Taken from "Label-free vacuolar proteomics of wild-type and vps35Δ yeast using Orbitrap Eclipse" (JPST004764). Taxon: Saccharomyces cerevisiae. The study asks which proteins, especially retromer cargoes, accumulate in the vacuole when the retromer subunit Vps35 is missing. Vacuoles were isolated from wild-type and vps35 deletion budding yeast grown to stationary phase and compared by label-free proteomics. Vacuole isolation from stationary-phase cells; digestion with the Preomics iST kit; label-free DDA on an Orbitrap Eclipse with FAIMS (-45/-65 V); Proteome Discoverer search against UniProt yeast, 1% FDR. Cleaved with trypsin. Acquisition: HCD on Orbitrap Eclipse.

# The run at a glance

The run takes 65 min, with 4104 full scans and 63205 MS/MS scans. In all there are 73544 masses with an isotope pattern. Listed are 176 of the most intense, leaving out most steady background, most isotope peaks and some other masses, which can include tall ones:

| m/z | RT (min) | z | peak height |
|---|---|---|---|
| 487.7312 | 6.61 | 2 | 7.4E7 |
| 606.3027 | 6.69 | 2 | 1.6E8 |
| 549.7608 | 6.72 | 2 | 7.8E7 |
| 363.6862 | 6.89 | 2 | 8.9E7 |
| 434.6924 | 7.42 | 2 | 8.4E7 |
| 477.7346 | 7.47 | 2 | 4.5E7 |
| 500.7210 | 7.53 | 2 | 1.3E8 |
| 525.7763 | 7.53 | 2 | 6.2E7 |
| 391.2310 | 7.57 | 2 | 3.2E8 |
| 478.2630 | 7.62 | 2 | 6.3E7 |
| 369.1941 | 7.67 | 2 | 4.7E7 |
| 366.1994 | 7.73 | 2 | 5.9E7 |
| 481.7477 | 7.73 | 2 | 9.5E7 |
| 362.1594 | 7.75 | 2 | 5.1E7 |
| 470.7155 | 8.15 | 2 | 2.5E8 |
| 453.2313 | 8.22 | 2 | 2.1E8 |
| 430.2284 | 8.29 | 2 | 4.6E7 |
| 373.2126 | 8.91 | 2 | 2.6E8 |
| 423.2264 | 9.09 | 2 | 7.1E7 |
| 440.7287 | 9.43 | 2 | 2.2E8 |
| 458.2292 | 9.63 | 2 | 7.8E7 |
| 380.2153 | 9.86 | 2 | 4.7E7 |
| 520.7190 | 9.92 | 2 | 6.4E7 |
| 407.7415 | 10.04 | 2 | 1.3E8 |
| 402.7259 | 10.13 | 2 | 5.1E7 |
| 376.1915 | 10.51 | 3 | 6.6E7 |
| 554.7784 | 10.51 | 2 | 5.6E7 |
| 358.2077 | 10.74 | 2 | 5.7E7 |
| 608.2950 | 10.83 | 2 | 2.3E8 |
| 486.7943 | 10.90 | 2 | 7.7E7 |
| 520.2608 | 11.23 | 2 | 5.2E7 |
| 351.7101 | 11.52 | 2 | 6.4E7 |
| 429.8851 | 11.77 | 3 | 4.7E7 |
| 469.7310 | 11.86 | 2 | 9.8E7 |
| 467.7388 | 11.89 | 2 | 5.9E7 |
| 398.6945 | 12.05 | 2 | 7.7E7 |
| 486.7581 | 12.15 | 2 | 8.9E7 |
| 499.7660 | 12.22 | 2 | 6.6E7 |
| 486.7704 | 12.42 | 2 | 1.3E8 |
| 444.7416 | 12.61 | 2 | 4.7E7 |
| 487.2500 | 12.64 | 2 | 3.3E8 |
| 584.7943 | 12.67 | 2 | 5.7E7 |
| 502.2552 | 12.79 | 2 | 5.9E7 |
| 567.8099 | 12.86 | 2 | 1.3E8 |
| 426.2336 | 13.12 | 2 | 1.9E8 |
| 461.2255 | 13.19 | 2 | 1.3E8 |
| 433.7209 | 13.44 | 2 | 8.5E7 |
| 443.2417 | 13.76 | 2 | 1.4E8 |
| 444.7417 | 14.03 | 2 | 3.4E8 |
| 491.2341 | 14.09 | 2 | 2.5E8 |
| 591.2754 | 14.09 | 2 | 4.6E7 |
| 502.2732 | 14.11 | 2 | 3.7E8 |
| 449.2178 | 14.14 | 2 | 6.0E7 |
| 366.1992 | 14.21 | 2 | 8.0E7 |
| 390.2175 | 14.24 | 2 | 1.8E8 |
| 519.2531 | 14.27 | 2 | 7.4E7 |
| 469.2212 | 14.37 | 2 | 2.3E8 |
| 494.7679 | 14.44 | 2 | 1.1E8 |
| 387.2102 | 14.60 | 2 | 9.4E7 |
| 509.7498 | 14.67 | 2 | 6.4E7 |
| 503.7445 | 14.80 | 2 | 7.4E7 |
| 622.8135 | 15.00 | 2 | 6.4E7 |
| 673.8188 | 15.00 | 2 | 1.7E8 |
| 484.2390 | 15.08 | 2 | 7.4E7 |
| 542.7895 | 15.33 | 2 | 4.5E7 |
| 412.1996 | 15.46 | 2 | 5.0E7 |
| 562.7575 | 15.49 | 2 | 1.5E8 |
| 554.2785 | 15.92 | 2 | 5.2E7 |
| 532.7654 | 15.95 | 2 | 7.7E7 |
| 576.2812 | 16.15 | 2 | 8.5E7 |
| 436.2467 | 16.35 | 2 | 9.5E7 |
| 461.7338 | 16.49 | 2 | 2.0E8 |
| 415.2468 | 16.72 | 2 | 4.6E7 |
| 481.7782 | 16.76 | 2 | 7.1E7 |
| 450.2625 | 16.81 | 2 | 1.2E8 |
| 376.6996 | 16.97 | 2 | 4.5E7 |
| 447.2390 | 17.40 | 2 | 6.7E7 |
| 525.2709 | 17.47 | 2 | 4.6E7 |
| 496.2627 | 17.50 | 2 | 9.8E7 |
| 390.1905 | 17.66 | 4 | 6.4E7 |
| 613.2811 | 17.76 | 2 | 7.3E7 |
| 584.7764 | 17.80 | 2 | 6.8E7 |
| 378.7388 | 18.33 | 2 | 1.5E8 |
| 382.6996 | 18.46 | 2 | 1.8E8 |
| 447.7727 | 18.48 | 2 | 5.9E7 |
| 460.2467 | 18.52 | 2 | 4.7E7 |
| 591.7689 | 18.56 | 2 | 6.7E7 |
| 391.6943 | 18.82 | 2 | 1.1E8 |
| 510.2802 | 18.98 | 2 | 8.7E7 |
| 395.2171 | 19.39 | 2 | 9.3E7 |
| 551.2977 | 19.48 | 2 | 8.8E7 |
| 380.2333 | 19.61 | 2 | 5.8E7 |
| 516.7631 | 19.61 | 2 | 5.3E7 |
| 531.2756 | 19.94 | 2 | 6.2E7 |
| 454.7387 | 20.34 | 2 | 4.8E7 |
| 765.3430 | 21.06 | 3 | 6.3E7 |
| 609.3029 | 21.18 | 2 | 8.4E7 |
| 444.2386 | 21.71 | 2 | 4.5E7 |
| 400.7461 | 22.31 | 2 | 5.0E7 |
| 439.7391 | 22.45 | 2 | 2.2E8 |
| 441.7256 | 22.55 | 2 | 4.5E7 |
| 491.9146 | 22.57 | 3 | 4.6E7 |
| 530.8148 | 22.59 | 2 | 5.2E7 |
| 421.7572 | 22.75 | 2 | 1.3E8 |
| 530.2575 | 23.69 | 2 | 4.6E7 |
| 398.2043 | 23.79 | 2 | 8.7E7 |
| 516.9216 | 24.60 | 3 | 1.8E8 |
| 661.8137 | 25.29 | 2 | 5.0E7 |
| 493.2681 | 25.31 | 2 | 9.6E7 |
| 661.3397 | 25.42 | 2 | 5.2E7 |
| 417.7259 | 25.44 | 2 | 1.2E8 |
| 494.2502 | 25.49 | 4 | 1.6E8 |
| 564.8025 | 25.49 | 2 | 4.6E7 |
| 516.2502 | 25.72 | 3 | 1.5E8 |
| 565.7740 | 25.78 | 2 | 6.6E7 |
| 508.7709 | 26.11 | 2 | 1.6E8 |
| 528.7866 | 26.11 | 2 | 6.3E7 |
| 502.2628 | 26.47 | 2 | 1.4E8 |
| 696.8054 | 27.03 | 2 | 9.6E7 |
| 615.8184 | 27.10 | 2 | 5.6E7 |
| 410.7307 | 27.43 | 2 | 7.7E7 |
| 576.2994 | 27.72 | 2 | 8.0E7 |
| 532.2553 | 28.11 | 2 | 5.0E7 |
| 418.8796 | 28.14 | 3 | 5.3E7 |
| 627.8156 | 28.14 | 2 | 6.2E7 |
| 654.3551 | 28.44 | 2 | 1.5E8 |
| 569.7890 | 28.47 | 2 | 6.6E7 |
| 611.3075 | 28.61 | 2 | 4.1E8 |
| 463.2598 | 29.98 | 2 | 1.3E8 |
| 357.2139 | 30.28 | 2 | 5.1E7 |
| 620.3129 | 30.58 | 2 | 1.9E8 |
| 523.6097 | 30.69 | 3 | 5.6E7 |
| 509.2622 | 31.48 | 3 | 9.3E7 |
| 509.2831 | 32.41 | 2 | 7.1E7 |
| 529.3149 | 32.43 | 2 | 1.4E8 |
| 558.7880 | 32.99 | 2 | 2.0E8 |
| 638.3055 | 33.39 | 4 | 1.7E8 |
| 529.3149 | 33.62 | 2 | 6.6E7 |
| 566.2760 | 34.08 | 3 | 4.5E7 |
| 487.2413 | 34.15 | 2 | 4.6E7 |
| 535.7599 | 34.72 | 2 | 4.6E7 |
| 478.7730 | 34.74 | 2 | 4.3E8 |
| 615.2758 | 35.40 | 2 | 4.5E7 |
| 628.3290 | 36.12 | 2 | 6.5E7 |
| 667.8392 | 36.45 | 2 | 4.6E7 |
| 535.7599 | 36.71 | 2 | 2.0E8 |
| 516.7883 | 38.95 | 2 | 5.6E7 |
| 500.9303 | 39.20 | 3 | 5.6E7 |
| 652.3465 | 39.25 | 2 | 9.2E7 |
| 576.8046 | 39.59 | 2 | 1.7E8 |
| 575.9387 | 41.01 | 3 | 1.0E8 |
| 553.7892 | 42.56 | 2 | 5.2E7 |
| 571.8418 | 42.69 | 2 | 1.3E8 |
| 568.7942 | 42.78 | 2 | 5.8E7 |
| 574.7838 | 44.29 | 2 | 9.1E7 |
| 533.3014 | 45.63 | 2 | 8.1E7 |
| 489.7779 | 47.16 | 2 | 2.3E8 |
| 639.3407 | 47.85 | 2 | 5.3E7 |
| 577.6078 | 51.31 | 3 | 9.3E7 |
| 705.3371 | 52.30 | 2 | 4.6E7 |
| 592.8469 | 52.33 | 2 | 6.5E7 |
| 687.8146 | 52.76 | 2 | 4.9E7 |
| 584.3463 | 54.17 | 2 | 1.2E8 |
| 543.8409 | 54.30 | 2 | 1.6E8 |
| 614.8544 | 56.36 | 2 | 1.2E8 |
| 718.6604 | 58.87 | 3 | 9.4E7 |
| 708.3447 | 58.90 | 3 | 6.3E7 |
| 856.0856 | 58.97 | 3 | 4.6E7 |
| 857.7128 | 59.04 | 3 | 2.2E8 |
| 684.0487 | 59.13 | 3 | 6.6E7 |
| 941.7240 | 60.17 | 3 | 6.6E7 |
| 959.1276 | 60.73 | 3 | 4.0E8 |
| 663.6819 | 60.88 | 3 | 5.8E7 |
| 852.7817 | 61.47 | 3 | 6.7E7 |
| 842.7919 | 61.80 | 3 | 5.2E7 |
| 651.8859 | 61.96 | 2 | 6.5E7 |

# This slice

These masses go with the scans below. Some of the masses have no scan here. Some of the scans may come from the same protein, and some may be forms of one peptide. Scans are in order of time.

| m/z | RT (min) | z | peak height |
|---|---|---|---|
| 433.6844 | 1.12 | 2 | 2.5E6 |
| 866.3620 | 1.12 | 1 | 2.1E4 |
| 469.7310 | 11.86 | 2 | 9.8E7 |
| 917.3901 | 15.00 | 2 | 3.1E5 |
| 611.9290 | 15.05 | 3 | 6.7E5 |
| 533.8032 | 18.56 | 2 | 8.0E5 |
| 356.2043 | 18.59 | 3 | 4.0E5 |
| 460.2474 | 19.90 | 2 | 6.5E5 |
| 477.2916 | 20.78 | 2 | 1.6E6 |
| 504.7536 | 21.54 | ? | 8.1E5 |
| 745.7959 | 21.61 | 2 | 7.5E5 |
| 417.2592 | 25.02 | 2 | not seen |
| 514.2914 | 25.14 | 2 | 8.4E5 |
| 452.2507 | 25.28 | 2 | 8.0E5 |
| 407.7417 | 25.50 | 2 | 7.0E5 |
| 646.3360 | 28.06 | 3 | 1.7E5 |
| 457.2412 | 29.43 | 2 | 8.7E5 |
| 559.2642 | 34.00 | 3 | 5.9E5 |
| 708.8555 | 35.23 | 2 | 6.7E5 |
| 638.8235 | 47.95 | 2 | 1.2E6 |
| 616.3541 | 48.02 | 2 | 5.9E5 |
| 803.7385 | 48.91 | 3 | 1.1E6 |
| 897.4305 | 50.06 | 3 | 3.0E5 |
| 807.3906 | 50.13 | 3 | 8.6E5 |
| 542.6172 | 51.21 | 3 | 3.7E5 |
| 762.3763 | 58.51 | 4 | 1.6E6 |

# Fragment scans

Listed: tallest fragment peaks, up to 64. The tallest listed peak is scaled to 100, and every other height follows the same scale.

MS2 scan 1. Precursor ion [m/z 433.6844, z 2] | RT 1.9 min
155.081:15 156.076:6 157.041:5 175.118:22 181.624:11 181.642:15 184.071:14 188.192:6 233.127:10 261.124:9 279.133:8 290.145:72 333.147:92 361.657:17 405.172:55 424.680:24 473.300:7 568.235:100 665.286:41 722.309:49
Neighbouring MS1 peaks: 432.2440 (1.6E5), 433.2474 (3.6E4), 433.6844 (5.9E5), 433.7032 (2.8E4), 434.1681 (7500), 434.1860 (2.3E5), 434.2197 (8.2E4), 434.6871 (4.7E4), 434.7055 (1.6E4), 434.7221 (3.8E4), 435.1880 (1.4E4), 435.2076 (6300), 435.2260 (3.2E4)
Peak annotations: y1 at 175.12, y2 at 290.15, y3 at 405.17, y4 at 568.24, y5 at 665.29, y5²⁺ at 333.15, y6 at 722.31, y6²⁺ at 361.66, b3-H2O at 184.07, p-H2O²⁺ at 424.68, int GP at 155.08, int PY-CO at 233.13, int PY at 261.12
Leading candidate: GSGPYDDR [99%]
Protein: Vacuolar transporter chaperone complex subunit 1 (VTC1, P40046)

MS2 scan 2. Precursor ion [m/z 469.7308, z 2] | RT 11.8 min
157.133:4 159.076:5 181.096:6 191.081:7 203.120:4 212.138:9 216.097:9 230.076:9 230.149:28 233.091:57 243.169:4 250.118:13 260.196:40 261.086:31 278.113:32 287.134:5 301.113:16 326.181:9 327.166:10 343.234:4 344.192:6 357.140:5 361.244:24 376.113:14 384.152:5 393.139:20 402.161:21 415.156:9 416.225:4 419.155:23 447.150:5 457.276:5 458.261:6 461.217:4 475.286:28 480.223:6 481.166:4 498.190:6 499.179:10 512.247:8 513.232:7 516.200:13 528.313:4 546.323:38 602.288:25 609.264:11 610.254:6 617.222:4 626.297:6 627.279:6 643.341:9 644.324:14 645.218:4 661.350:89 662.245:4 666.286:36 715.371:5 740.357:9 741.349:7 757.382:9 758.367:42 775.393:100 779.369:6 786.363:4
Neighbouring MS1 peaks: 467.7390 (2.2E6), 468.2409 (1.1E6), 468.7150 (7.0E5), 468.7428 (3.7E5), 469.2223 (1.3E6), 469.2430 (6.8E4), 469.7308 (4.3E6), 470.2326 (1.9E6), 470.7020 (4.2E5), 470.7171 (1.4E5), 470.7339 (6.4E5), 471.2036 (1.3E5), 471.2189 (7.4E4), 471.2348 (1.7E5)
Peak annotations: y2 at 260.20, y3 at 361.24, y4 at 475.29, y5 at 546.32, y6 at 661.35, y7 at 775.39, b2 at 278.11, b3 at 393.14, y2-NH3 at 243.17, y3-H2O at 343.23, y4-H2O at 457.28, y4-NH3 at 458.26, y5-H2O at 528.31, y6-H2O at 643.34, y6-NH3 at 644.32, y7-H2O at 757.38, y7-NH3 at 758.37, b2-NH3 at 261.09, b3-NH3 at 376.11, b4-NH3 at 447.15, b6-NH3 at 662.25, a2 at 250.12, p-NH3²⁺ at 461.22, int TK-H2O at 212.14, int NT at 216.10, int ND at 230.08, int TK at 230.15, int ANT at 287.13, int NDA at 301.11, int NTK-H2O at 326.18, int NTK at 344.19, int DANT at 402.16, int NDAN at 415.16
Leading candidate: YNDANTKL [99%]
Protein: Vacuolar transporter chaperone complex subunit 1 (VTC1, P40046)
Likely co-fragmented peptide: SAIGEGM(+15.99)TR/2 at m/z 469.22, with b2 at 159.08, y4 at 480.22, y5 at 609.26, y6 at 666.29, y7 at 779.37

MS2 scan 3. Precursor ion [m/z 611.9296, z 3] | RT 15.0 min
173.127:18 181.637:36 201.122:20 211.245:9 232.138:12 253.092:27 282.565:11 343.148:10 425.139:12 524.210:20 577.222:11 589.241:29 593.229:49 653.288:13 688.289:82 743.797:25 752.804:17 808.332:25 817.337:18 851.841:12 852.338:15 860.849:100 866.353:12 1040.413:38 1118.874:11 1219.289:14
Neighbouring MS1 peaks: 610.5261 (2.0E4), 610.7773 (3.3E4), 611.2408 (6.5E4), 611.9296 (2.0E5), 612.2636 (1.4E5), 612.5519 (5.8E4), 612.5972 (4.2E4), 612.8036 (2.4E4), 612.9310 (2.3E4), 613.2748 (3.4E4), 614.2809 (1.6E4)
Peak annotations: y2 at 232.14, y5 at 653.29, y8 at 1040.41, y9²⁺ at 589.24, y11²⁺ at 688.29, y12²⁺ at 752.80, y13²⁺ at 817.34, y14²⁺ at 860.85, b2 at 201.12, y12-H2O²⁺ at 743.80, y13-H2O²⁺ at 808.33, y14-H2O²⁺ at 851.84, y14-NH3²⁺ at 852.34, a2 at 173.13
Leading candidate: ISEEPTHEEEYEEGR [99%]
Protein: Killer toxin-resistance protein 5 (KRE5, P22023)

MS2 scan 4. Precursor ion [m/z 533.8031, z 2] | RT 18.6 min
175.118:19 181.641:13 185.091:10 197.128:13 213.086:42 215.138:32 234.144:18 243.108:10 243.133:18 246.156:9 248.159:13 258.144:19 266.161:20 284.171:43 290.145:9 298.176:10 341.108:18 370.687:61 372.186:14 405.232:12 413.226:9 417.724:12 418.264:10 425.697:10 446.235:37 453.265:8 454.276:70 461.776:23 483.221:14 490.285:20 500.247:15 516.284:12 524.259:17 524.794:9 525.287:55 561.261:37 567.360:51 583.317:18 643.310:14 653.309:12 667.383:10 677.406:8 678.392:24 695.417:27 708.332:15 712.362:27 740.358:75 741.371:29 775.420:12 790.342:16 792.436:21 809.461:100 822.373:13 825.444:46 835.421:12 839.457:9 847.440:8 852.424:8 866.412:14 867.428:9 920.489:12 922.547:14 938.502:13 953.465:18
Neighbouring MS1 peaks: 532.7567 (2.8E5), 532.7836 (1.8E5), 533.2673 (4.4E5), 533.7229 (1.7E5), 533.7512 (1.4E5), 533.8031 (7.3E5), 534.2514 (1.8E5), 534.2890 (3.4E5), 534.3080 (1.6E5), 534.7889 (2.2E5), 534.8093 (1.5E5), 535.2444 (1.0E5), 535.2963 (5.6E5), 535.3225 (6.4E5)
Peak annotations: y2 at 284.17, y4 at 454.28, y5 at 567.36, y6 at 695.42, y7 at 809.46, y7²⁺ at 405.23, y8 at 922.55, y8²⁺ at 461.78, y9²⁺ at 490.29, b3 at 258.14, b4 at 372.19, b5 at 500.25, b9 at 920.49, y2-H2O at 266.16, y6-NH3 at 678.39, y7-NH3 at 792.44, y8-NH3²⁺ at 453.27, b5-NH3 at 483.22, p-H2O²⁺ at 524.79, p-NH3²⁺ at 525.29
Leading candidate: SGLNQLGLHK [99%]
Protein: Killer toxin-resistance protein 5 (KRE5, P22023)

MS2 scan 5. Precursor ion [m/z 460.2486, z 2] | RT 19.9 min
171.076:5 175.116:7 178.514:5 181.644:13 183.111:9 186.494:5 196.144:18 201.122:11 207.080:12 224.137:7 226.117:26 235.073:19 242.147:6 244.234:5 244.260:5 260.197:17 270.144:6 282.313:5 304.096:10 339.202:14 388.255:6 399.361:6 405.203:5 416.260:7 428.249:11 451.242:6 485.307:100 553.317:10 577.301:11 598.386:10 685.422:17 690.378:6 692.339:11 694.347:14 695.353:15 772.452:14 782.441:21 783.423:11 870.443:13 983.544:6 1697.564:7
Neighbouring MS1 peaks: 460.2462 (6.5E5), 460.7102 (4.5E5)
Peak annotations: y2 at 260.20, y3 at 388.26, y4 at 485.31, y5 at 598.39, y6 at 685.42, y7 at 772.45, b2 at 235.07, b2-CH4SO at 171.08, b3-H2O at 304.10, a2 at 207.08, p-CH4SO²⁺ at 428.25, p-H2O²⁺ at 451.24, int SI-H2O at 183.11, int SI at 201.12, int PQ at 226.12, int QL at 242.15, int IPQ at 339.20
Leading candidate: M(+15.99)SSIPQLK [99%]
Protein: Killer toxin-resistance protein 5 (KRE5, P22023)

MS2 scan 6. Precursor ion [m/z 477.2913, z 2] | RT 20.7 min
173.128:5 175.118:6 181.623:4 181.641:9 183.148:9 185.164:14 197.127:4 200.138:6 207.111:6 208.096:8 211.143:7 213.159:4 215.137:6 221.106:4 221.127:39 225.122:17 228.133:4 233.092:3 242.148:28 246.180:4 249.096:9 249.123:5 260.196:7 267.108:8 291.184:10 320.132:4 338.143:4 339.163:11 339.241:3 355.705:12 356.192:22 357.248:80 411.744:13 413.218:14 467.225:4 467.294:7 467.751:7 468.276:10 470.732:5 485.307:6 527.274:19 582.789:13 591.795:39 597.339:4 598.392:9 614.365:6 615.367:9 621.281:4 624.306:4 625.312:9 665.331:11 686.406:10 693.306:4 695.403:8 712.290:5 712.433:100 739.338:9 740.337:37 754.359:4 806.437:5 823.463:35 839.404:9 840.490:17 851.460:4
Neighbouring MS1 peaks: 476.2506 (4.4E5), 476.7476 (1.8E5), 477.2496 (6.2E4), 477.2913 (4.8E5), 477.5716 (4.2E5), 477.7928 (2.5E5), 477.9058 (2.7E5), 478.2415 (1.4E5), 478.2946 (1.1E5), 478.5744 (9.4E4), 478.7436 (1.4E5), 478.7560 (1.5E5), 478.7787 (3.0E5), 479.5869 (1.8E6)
Peak annotations: y2 at 260.20, y3 at 357.25, y4 at 485.31, y5 at 598.39, y6 at 712.43, y7 at 840.49, b2 at 242.15, b3 at 356.19, b5 at 597.34, y3-H2O at 339.24, y4-H2O at 467.29, y4-NH3 at 468.28, y5-NH3²⁺ at 291.18, y6-NH3 at 695.40, y7-NH3 at 823.46, b2-NH3 at 225.12, b3-NH3 at 339.16, int PI-CO at 183.15, int NL-CO at 200.14, int PI at 211.14, int NL at 228.13
Leading candidate: LQNLQPIK [99%]
Protein: Killer toxin-resistance protein 5 (KRE5, P22023)

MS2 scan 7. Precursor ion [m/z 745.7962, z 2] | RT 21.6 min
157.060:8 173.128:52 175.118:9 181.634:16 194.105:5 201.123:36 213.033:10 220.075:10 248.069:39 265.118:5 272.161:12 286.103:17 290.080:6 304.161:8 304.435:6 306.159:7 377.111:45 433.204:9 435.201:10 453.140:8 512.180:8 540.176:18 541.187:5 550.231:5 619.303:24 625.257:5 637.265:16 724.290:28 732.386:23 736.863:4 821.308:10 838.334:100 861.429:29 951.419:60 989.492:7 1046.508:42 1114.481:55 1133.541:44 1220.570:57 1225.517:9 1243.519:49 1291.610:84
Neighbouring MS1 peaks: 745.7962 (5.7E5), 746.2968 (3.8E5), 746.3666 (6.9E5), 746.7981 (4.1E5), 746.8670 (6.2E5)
Peak annotations: y1 at 175.12, y2 at 306.16, y3 at 435.20, y4 at 550.23, y5 at 637.27, y6 at 724.29, y7 at 838.33, y8 at 951.42, y9 at 1114.48, y10 at 1243.52, b2 at 248.07, b3 at 377.11, b4 at 540.18, y7-NH3 at 821.31, y10-H2O at 1225.52, a2 at 220.08, a4 at 512.18, int C(+57.02)E at 290.08, int C(+57.02)EY at 453.14
Leading candidate: SC(+57.02)EYINSSDEMR [99%]
Protein: Killer toxin-resistance protein 5 (KRE5, P22023)

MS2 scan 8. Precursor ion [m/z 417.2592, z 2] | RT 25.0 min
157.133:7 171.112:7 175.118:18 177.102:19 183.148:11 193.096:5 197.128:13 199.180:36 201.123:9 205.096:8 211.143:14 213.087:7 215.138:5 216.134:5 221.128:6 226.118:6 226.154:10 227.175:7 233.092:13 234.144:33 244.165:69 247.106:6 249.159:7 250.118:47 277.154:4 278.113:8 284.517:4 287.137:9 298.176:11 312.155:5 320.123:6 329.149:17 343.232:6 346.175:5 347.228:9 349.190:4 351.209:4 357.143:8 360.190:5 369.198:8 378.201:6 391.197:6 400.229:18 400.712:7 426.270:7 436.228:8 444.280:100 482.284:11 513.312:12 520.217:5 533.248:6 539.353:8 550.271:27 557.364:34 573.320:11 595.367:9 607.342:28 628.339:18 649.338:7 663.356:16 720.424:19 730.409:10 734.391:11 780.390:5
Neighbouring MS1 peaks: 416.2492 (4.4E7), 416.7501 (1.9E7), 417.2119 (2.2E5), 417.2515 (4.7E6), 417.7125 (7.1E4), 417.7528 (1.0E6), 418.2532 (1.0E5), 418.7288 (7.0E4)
Peak annotations: y2 at 244.17, y3 at 343.23, y4 at 444.28, y5 at 607.34, y6 at 720.42, b2 at 227.18, y2-H2O at 226.15, y4-H2O at 426.27, a2 at 199.18, int TVP at 298.18, int LYT-H2O at 360.19, int LYT at 378.20
Leading candidate: ILYTVPK [98%]
Protein: Killer toxin-resistance protein 5 (KRE5, P22023)

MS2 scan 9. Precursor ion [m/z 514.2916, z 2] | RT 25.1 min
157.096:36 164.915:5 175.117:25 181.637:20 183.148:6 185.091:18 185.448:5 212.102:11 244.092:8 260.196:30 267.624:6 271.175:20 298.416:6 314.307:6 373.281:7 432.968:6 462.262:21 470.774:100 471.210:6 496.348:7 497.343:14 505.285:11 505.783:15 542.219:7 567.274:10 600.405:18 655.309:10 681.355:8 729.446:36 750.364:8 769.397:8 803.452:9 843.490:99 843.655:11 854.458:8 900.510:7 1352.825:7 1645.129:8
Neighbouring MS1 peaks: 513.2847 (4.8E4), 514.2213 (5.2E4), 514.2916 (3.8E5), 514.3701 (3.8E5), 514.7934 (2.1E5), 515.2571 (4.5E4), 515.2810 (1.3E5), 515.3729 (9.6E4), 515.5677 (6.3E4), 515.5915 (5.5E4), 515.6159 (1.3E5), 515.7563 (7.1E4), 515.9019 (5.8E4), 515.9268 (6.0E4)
Peak annotations: y2 at 260.20, y3 at 373.28, y5 at 600.41, y6 at 729.45, y7 at 843.49, y8²⁺ at 470.77, b2 at 185.09, b5 at 542.22, b6 at 655.31, y8-NH3²⁺ at 462.26, a2 at 157.10, p-H2O²⁺ at 505.29, int PN at 212.10, int NE at 244.09, int PNENLL at 681.36
Leading candidate: SPNENLLIK [99%]
Protein: Triacylglycerol lipase 5 (TGL5, Q12043)

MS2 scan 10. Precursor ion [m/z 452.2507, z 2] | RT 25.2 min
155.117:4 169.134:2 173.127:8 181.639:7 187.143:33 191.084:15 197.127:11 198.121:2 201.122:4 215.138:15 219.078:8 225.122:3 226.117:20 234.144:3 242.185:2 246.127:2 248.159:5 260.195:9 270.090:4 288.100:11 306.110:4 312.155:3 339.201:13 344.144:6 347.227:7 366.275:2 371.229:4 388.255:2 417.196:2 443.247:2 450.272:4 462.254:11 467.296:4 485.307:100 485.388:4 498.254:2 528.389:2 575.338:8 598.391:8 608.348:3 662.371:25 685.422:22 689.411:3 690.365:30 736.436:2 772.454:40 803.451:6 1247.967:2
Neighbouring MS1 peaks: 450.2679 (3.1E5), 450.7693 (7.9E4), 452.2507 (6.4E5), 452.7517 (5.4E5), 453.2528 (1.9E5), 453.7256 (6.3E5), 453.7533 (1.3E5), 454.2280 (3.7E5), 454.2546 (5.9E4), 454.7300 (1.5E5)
Against scan 5, this peptide measures about 16.00 Da lighter. The peaks in common include scan 5's y2, y3, y4, y5, y6 and y7. Shifted by that mass: that scan's b2 to 219.08.
Peak annotations: y2 at 260.20, y3 at 388.26, y4 at 485.31, y5 at 598.39, y6 at 685.42, y7 at 772.45, b2 at 219.08, b3 at 306.11, y2-H2O at 242.19, y3-NH3 at 371.23, y4-H2O at 467.30, b3-H2O at 288.10, a2 at 191.08, p-H2O²⁺ at 443.25, int SI-CO at 173.13, int PQ-CO at 198.12, int SI at 201.12, int PQ at 226.12, int IPQ at 339.20
Leading candidate: MSSIPQLK [99%]
Protein: Killer toxin-resistance protein 5 (KRE5, P22023)
Likely co-fragmented peptide: EISLDTVK/2 at m/z 452.75, with y3 at 347.23, y4 at 462.25, y5 at 575.34, y6 at 662.37

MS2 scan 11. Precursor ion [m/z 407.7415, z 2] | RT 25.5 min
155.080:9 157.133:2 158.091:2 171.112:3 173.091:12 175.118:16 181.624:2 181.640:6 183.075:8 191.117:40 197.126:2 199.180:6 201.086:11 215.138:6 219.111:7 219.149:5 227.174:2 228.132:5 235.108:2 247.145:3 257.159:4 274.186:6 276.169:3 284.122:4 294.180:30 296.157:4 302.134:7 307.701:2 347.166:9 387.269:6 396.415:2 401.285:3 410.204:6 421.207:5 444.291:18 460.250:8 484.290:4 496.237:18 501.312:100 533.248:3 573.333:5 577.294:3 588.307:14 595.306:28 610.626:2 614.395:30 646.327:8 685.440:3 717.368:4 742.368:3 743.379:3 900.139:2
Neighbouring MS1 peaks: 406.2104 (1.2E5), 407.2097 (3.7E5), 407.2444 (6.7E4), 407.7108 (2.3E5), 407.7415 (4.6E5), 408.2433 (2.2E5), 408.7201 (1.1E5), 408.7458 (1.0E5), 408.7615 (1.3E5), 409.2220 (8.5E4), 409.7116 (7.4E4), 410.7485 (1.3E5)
Peak annotations: y1 at 175.12, y2 at 274.19, y3 at 387.27, y4 at 444.29, y5 at 501.31, y6 at 614.40, y6²⁺ at 307.70, b2 at 201.09, y1-NH3 at 158.09, y2-NH3 at 257.16, y5-NH3 at 484.29, b2-H2O at 183.08, b3-H2O at 296.16, b5-H2O at 410.20, a2 at 173.09, int LG at 171.11, int LGG at 228.13
Leading candidate: EALGGLVR [99%]
Protein: Killer toxin-resistance protein 5 (KRE5, P22023)

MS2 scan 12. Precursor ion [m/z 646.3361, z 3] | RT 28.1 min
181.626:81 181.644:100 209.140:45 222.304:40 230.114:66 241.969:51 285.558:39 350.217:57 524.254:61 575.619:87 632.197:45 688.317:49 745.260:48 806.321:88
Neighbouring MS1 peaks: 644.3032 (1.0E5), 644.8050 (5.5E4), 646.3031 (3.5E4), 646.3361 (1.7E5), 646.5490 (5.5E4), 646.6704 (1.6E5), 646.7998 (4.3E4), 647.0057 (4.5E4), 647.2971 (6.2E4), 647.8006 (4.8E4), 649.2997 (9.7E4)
Peak annotations: y7 at 806.32, y9²⁺ at 524.25, y12²⁺ at 688.32, y15³⁺ at 575.62, b3 at 350.22
Leading candidate: IVHVINVDIKDDDENAK [90%]
Protein: RNA polymerase II subunit A C-terminal domain phosphatase SSU72 (SSU72, P53538)

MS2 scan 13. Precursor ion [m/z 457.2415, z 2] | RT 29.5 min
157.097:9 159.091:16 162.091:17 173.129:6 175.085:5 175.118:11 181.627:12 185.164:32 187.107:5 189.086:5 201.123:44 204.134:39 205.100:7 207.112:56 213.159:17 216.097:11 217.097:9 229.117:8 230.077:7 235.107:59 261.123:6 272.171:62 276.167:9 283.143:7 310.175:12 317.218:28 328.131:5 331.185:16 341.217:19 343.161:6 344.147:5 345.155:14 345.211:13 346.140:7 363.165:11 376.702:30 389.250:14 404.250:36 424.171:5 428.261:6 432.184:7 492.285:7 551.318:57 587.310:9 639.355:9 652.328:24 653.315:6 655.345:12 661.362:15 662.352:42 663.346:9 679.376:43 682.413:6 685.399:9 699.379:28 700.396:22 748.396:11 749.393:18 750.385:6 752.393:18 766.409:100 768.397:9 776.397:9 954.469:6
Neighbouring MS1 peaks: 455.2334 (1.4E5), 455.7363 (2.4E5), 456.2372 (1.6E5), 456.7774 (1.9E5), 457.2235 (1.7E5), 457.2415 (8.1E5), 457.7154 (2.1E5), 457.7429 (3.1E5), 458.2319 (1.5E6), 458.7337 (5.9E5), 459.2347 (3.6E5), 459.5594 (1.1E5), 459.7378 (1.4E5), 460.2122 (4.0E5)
Peak annotations: y2 at 204.13, y3 at 317.22, y4 at 404.25, y5 at 551.32, y6 at 679.38, y7 at 766.41, b2 at 235.11, b3 at 363.17, y2-NH3 at 187.11, y6-H2O at 661.36, y6-NH3 at 662.35, y6-H2O²⁺ at 331.19, y7-H2O at 748.40, b2-H2O at 217.10, b3-H2O at 345.16, b3-NH3 at 346.14, a2 at 207.11, int SL-CO at 173.13, int SL at 201.12, int SQ at 216.10
Leading candidate: FSQFSLGK [99%]
Protein: Killer toxin-resistance protein 5 (KRE5, P22023)

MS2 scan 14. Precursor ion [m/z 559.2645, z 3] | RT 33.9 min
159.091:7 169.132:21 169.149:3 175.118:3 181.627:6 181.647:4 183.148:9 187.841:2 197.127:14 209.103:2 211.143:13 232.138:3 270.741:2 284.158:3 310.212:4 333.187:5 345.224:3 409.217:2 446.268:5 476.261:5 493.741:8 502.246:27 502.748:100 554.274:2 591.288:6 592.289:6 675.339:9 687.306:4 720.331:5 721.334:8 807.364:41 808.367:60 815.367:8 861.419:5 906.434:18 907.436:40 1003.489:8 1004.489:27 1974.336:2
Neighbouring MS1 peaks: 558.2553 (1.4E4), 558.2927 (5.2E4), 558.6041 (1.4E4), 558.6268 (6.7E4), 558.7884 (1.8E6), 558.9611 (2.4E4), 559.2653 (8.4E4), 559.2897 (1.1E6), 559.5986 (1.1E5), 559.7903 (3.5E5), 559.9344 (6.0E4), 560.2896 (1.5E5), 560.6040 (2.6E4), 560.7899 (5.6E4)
Peak annotations: y1 at 175.12, y3 at 333.19, y4 at 446.27, y6 at 675.34, y7 at 861.42, b2 at 209.10, b4 at 409.22, b6 at 687.31, b7 at 815.37, b5-H2O at 554.27, immonium W at 159.09
Leading candidate: HAISYDQWNDIASR [90%]
Protein: Triacylglycerol lipase 5 (TGL5, Q12043)

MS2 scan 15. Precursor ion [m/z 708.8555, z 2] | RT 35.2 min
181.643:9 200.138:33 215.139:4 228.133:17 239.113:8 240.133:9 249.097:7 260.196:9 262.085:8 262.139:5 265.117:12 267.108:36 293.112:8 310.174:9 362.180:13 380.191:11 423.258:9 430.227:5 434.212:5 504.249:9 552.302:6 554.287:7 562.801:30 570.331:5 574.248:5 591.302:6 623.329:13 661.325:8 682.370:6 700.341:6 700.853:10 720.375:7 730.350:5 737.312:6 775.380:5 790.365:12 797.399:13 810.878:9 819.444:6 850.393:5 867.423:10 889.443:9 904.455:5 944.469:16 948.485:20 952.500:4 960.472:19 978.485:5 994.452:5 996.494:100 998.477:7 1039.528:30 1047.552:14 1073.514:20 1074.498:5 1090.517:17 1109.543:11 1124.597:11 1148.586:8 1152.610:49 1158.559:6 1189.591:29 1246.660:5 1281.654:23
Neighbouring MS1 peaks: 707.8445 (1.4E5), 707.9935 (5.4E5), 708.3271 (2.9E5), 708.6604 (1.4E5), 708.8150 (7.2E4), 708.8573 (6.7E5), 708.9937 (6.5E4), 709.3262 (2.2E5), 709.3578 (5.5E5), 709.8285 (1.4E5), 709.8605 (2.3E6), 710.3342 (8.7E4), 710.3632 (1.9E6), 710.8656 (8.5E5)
Peak annotations: y2 at 260.20, y3 at 423.26, y4 at 570.33, y8 at 996.49, y9 at 1124.60, y9²⁺ at 562.80, b2 at 293.11, b8 at 994.45, y8-H2O at 978.49, y9-NH3²⁺ at 554.29, a2 at 265.12, p-NH3²⁺ at 700.34, int PDDVF at 574.25, int PDDVFY at 737.31
Leading candidate: YEKPDDVFYLK [99%]
Protein: Killer toxin-resistance protein 5 (KRE5, P22023)

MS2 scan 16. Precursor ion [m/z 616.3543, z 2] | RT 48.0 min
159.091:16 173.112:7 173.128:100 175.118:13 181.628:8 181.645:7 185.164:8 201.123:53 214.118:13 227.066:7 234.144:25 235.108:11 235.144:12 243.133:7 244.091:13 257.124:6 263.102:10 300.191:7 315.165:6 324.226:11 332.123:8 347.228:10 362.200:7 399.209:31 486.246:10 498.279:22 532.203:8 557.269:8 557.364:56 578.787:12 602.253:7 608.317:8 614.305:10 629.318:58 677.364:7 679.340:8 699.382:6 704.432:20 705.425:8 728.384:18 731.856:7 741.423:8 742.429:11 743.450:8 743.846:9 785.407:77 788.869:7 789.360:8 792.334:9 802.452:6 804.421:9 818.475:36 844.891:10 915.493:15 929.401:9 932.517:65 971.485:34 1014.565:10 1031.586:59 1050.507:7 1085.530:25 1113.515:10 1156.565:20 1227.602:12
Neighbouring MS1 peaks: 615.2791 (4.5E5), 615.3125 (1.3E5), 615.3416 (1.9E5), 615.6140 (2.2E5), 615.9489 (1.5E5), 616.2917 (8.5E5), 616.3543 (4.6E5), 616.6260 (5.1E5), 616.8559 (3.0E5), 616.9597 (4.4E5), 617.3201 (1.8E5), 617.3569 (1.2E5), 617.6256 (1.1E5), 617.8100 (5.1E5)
Peak annotations: y2 at 234.14, y3 at 347.23, y5 at 557.36, y6 at 704.43, y7 at 818.48, y8 at 932.52, y9 at 1031.59, b2 at 201.12, b3 at 300.19, y8-NH3 at 915.49, y9-NH3 at 1014.57, a2 at 173.13, int VN at 214.12, int PLI at 324.23
Leading candidate: SIVNNFPLISK [99%]
Protein: Killer toxin-resistance protein 5 (KRE5, P22023)

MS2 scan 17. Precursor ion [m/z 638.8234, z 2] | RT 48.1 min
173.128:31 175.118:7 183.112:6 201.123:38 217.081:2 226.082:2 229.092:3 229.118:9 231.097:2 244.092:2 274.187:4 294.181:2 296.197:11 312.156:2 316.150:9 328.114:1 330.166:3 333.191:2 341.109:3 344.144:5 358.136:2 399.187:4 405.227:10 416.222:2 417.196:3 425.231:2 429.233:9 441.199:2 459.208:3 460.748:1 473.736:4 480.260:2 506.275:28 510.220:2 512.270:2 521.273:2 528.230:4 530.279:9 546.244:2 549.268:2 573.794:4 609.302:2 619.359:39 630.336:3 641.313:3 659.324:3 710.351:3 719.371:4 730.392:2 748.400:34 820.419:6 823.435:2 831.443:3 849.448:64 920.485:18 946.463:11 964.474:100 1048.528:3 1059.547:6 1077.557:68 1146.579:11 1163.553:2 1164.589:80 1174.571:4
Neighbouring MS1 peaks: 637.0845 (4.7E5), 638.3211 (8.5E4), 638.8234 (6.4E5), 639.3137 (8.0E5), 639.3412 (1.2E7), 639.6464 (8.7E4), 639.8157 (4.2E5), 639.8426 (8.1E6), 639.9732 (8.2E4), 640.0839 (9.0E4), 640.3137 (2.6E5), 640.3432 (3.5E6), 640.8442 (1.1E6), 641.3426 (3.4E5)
Peak annotations: y2 at 333.19, y4 at 549.27, y6 at 719.37, y7 at 820.42, y9 at 1048.53, y10 at 1163.55, b2 at 229.12, b3 at 344.14, a2 at 201.12, a3 at 316.15
Leading candidate: LDDLTGLSEWK [90%]
Protein: Triacylglycerol lipase 5 (TGL5, Q12043)
Likely co-fragmented peptide: ISLDTELTMVR/2 at m/z 639.34, with y1 at 175.12, y2 at 274.19, y3 at 405.23, b4 at 429.23, y4 at 506.28, b5 at 530.28, y5 at 619.36, b6 at 659.32, y6 at 748.40, y7 at 849.45, y8 at 964.47, y9 at 1077.56, y10 at 1164.59

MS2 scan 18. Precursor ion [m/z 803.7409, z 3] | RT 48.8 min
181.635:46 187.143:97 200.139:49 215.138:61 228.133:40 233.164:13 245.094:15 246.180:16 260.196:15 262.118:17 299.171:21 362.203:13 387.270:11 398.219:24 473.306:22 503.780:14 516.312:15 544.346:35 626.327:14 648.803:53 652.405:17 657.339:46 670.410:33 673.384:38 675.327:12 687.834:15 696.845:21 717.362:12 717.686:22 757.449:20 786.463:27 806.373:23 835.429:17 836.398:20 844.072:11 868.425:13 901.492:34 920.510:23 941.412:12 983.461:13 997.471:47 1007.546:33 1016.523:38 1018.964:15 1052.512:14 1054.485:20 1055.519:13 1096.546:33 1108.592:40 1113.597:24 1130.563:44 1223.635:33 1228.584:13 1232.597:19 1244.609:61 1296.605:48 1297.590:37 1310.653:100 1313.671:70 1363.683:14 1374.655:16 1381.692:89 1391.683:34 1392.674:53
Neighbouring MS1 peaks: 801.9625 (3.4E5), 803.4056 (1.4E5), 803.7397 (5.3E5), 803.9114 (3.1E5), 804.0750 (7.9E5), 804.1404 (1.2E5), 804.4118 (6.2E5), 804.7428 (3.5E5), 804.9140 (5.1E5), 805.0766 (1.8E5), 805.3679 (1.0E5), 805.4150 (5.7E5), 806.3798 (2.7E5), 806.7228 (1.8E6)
Peak annotations: y2 at 260.20, y3²⁺ at 187.14, y11 at 1313.67, y11²⁺ at 657.34, b3 at 398.22, b5 at 626.33, b7 at 868.43, b8 at 997.47, b9 at 1096.55, b16²⁺ at 983.46, b17²⁺ at 1018.96, b14-H2O²⁺ at 836.40, a2 at 233.16
Leading candidate: FIHLDQNEVPETEHFEAIIK [90%]
Protein: Killer toxin-resistance protein 5 (KRE5, P22023)
Likely co-fragmented peptide: TLFNNDDIEANLVK/2 at m/z 803.41, with b2 at 215.14, y2 at 246.18, y4 at 473.31, y5 at 544.35, y6 at 673.38, y8 at 901.49, y9 at 1016.52, y10 at 1130.56, y11 at 1244.61, y12 at 1391.68

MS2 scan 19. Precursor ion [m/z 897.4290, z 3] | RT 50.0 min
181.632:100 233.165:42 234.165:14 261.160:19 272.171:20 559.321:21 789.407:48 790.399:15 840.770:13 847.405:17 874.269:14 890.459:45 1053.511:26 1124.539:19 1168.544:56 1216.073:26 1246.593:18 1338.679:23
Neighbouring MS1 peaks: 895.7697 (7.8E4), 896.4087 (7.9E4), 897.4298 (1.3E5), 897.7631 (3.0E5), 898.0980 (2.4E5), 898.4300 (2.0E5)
Peak annotations: y2 at 272.17, y5 at 559.32, y7 at 789.41, y8 at 890.46, y9 at 1053.51, y10 at 1168.54, b2 at 261.16, b7 at 847.41, a2 at 233.17
Leading candidate: LFYQGTHIYNN(+0.98)GIDYTTESSLPR [70%]; alternatively LFYQGTHIYN(+0.98)NGIDYTTESSLPR [15%]
Protein: Killer toxin-resistance protein 5 (KRE5, P22023)

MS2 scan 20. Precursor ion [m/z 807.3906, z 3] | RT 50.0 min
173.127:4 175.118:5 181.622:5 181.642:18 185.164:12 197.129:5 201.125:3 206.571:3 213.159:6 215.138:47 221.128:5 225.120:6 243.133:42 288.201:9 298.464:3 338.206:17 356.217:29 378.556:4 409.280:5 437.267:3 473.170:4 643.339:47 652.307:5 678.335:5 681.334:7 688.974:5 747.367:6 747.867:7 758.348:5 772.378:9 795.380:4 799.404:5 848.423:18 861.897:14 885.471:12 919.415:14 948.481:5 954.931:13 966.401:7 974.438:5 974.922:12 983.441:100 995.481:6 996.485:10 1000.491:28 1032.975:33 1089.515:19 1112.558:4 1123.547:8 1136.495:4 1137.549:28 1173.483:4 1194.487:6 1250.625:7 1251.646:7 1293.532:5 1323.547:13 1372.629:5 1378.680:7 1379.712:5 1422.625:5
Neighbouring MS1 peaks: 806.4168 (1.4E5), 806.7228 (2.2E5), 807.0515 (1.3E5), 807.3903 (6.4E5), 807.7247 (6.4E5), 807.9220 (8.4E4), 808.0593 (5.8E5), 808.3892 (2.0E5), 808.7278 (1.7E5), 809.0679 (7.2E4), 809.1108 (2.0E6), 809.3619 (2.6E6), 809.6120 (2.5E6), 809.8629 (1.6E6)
Peak annotations: y1 at 175.12, y2 at 288.20, y5 at 643.34, y6 at 772.38, y7 at 885.47, y8 at 1000.49, y9 at 1137.55, y10 at 1250.63, y11 at 1378.68, y12²⁺ at 747.37, y14²⁺ at 861.90, y15²⁺ at 919.42, y16²⁺ at 954.93, y17²⁺ at 983.44, y18²⁺ at 1032.98, y19²⁺ at 1089.52, b2 at 243.13, b3 at 356.22, y11-NH3²⁺ at 681.33, y17-H2O²⁺ at 974.44, y17-NH3²⁺ at 974.92, b2-H2O at 225.12, b3-H2O at 338.21, b8-NH3 at 795.38, a2 at 215.14, int LV-CO at 185.16, int LV at 213.16, y12²⁺ 13C at 747.87
Leading candidate: EILVGADNDDQLHDLEPEELR [99%]
Protein: Killer toxin-resistance protein 5 (KRE5, P22023)

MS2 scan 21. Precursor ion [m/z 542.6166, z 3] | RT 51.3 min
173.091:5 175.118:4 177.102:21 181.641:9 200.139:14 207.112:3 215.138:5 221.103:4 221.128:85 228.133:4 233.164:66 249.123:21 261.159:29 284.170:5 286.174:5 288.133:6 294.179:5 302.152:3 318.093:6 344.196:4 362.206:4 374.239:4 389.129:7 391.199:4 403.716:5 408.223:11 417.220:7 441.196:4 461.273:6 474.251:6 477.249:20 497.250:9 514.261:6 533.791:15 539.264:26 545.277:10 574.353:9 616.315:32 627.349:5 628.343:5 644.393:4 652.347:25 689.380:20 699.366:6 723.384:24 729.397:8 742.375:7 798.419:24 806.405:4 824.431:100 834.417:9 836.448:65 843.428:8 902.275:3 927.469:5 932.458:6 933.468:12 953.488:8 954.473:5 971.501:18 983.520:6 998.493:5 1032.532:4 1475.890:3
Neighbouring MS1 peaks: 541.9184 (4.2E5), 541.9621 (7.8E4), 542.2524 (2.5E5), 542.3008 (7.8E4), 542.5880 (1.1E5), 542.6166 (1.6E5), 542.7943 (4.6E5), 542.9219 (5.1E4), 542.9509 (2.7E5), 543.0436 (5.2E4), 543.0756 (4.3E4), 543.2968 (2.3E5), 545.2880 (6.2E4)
Peak annotations: none made
Leading candidate: unknown

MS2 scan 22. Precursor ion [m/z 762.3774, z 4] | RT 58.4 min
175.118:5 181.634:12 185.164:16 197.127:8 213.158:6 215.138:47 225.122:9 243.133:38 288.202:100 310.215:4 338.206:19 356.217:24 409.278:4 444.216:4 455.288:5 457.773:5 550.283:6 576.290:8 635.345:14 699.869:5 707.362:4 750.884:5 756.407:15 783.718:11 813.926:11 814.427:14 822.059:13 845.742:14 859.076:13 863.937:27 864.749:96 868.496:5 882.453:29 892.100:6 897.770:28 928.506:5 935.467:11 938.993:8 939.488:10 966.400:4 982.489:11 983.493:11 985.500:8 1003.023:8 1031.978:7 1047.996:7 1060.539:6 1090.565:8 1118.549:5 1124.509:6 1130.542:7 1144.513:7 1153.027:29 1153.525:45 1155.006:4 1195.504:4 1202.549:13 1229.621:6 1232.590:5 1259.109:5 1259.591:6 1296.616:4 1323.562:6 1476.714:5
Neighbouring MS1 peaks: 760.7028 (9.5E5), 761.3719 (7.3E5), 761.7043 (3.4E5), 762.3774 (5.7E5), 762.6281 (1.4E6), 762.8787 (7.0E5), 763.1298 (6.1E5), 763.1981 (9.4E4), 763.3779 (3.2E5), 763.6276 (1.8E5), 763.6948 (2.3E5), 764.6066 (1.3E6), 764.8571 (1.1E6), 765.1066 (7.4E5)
Compared with scan 20, this peptide measures about 626.33 Da heavier. The peaks in common include scan 20's b2, b3, y1 and y2. Moved by the same mass, divided by the ion's charge: that scan's y12²⁺ to 1060.54 (y17²⁺ here), y15²⁺ to 1232.59 (y20²⁺ here), y17²⁺ to 1296.62 (y22²⁺ here).
Peak annotations: y1 at 175.12, y2 at 288.20, y7²⁺ at 457.77, y10²⁺ at 635.35, y11²⁺ at 699.87, y12²⁺ at 756.41, y13²⁺ at 813.93, y14²⁺ at 882.45, y15²⁺ at 938.99, y16²⁺ at 1003.02, y17²⁺ at 1060.54, y17³⁺ at 707.36, y19³⁺ at 783.72, y20²⁺ at 1232.59, y20³⁺ at 822.06, y21³⁺ at 845.74, y22²⁺ at 1296.62, y22³⁺ at 864.75, y23³⁺ at 897.77, y24³⁺ at 935.47, b2 at 243.13, b3 at 356.22, b4 at 455.29, y21-H2O²⁺ at 1259.11, y21-NH3²⁺ at 1259.59, b2-H2O at 225.12, b3-H2O at 338.21, a2 at 215.14, y13²⁺ 13C at 814.43, y15²⁺ 13C at 939.49
Leading candidate: EILVGADNDDQLHDLEPEELRELDLR [99%]
Protein: Killer toxin-resistance protein 5 (KRE5, P22023)

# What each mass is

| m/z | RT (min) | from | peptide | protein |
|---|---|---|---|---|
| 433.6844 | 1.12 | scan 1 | GSGPYDDR | VTC1 |
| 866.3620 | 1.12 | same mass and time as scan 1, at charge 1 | GSGPYDDR | VTC1 |
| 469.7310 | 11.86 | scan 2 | YNDANTKL | VTC1 |
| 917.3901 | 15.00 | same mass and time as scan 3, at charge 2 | ISEEPTHEEEYEEGR | KRE5 |
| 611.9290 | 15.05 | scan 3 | ISEEPTHEEEYEEGR | KRE5 |
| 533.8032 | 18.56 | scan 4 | SGLNQLGLHK | KRE5 |
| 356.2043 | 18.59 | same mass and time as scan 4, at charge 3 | SGLNQLGLHK | KRE5 |
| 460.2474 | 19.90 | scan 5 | M(+15.99)SSIPQLK | KRE5 |
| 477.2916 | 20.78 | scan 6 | LQNLQPIK | KRE5 |
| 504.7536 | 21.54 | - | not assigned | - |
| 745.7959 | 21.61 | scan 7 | SC(+57.02)EYINSSDEMR | KRE5 |
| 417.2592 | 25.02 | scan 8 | ILYTVPK | KRE5 |
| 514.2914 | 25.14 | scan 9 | SPNENLLIK | TGL5 |
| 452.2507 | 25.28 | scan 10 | MSSIPQLK | KRE5 |
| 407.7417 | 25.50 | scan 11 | EALGGLVR | KRE5 |
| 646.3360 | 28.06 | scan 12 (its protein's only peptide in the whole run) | IVHVINVDIKDDDENAK | SSU72 (rests on one peptide) |
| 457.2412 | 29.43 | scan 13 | FSQFSLGK | KRE5 |
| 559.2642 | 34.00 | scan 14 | HAISYDQWNDIASR | TGL5 |
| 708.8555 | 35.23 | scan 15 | YEKPDDVFYLK | KRE5 |
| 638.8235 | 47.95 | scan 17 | LDDLTGLSEWK | TGL5 |
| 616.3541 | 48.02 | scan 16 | SIVNNFPLISK | KRE5 |
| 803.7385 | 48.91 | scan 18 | FIHLDQNEVPETEHFEAIIK | KRE5 |
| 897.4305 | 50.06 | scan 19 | LFYQGTHIYNN(+0.98)GIDYTTESSLPR (uncertain) | KRE5 |
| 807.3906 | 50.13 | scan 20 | EILVGADNDDQLHDLEPEELR | KRE5 |
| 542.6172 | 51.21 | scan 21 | not assigned | - |
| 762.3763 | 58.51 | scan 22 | EILVGADNDDQLHDLEPEELRELDLR | KRE5 |

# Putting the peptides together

- Scans 1 and 2: 2 peptides of Vacuolar transporter chaperone complex subunit 1 (VTC1, P40046). These scans cover residues 91-98 and 122-129 of its 129 residues.
- Scans 3, 4, 5, 6, 7, 8, 10, 11, 13, 15, 16, 18, 19, 20 and 22: 14 peptides of Killer toxin-resistance protein 5 (KRE5, P22023). These scans cover residues 126-136, 232-239, 241-273, 297-307, 392-407, 477-484, 747-756, 778-797, 837-859, 1075-1089 and 1145-1156 of its 1365 residues.
- Scans 9, 14 and 17: 3 peptides of Triacylglycerol lipase 5 (TGL5, Q12043). These scans cover residues 54-78 and 255-263 of its 749 residues.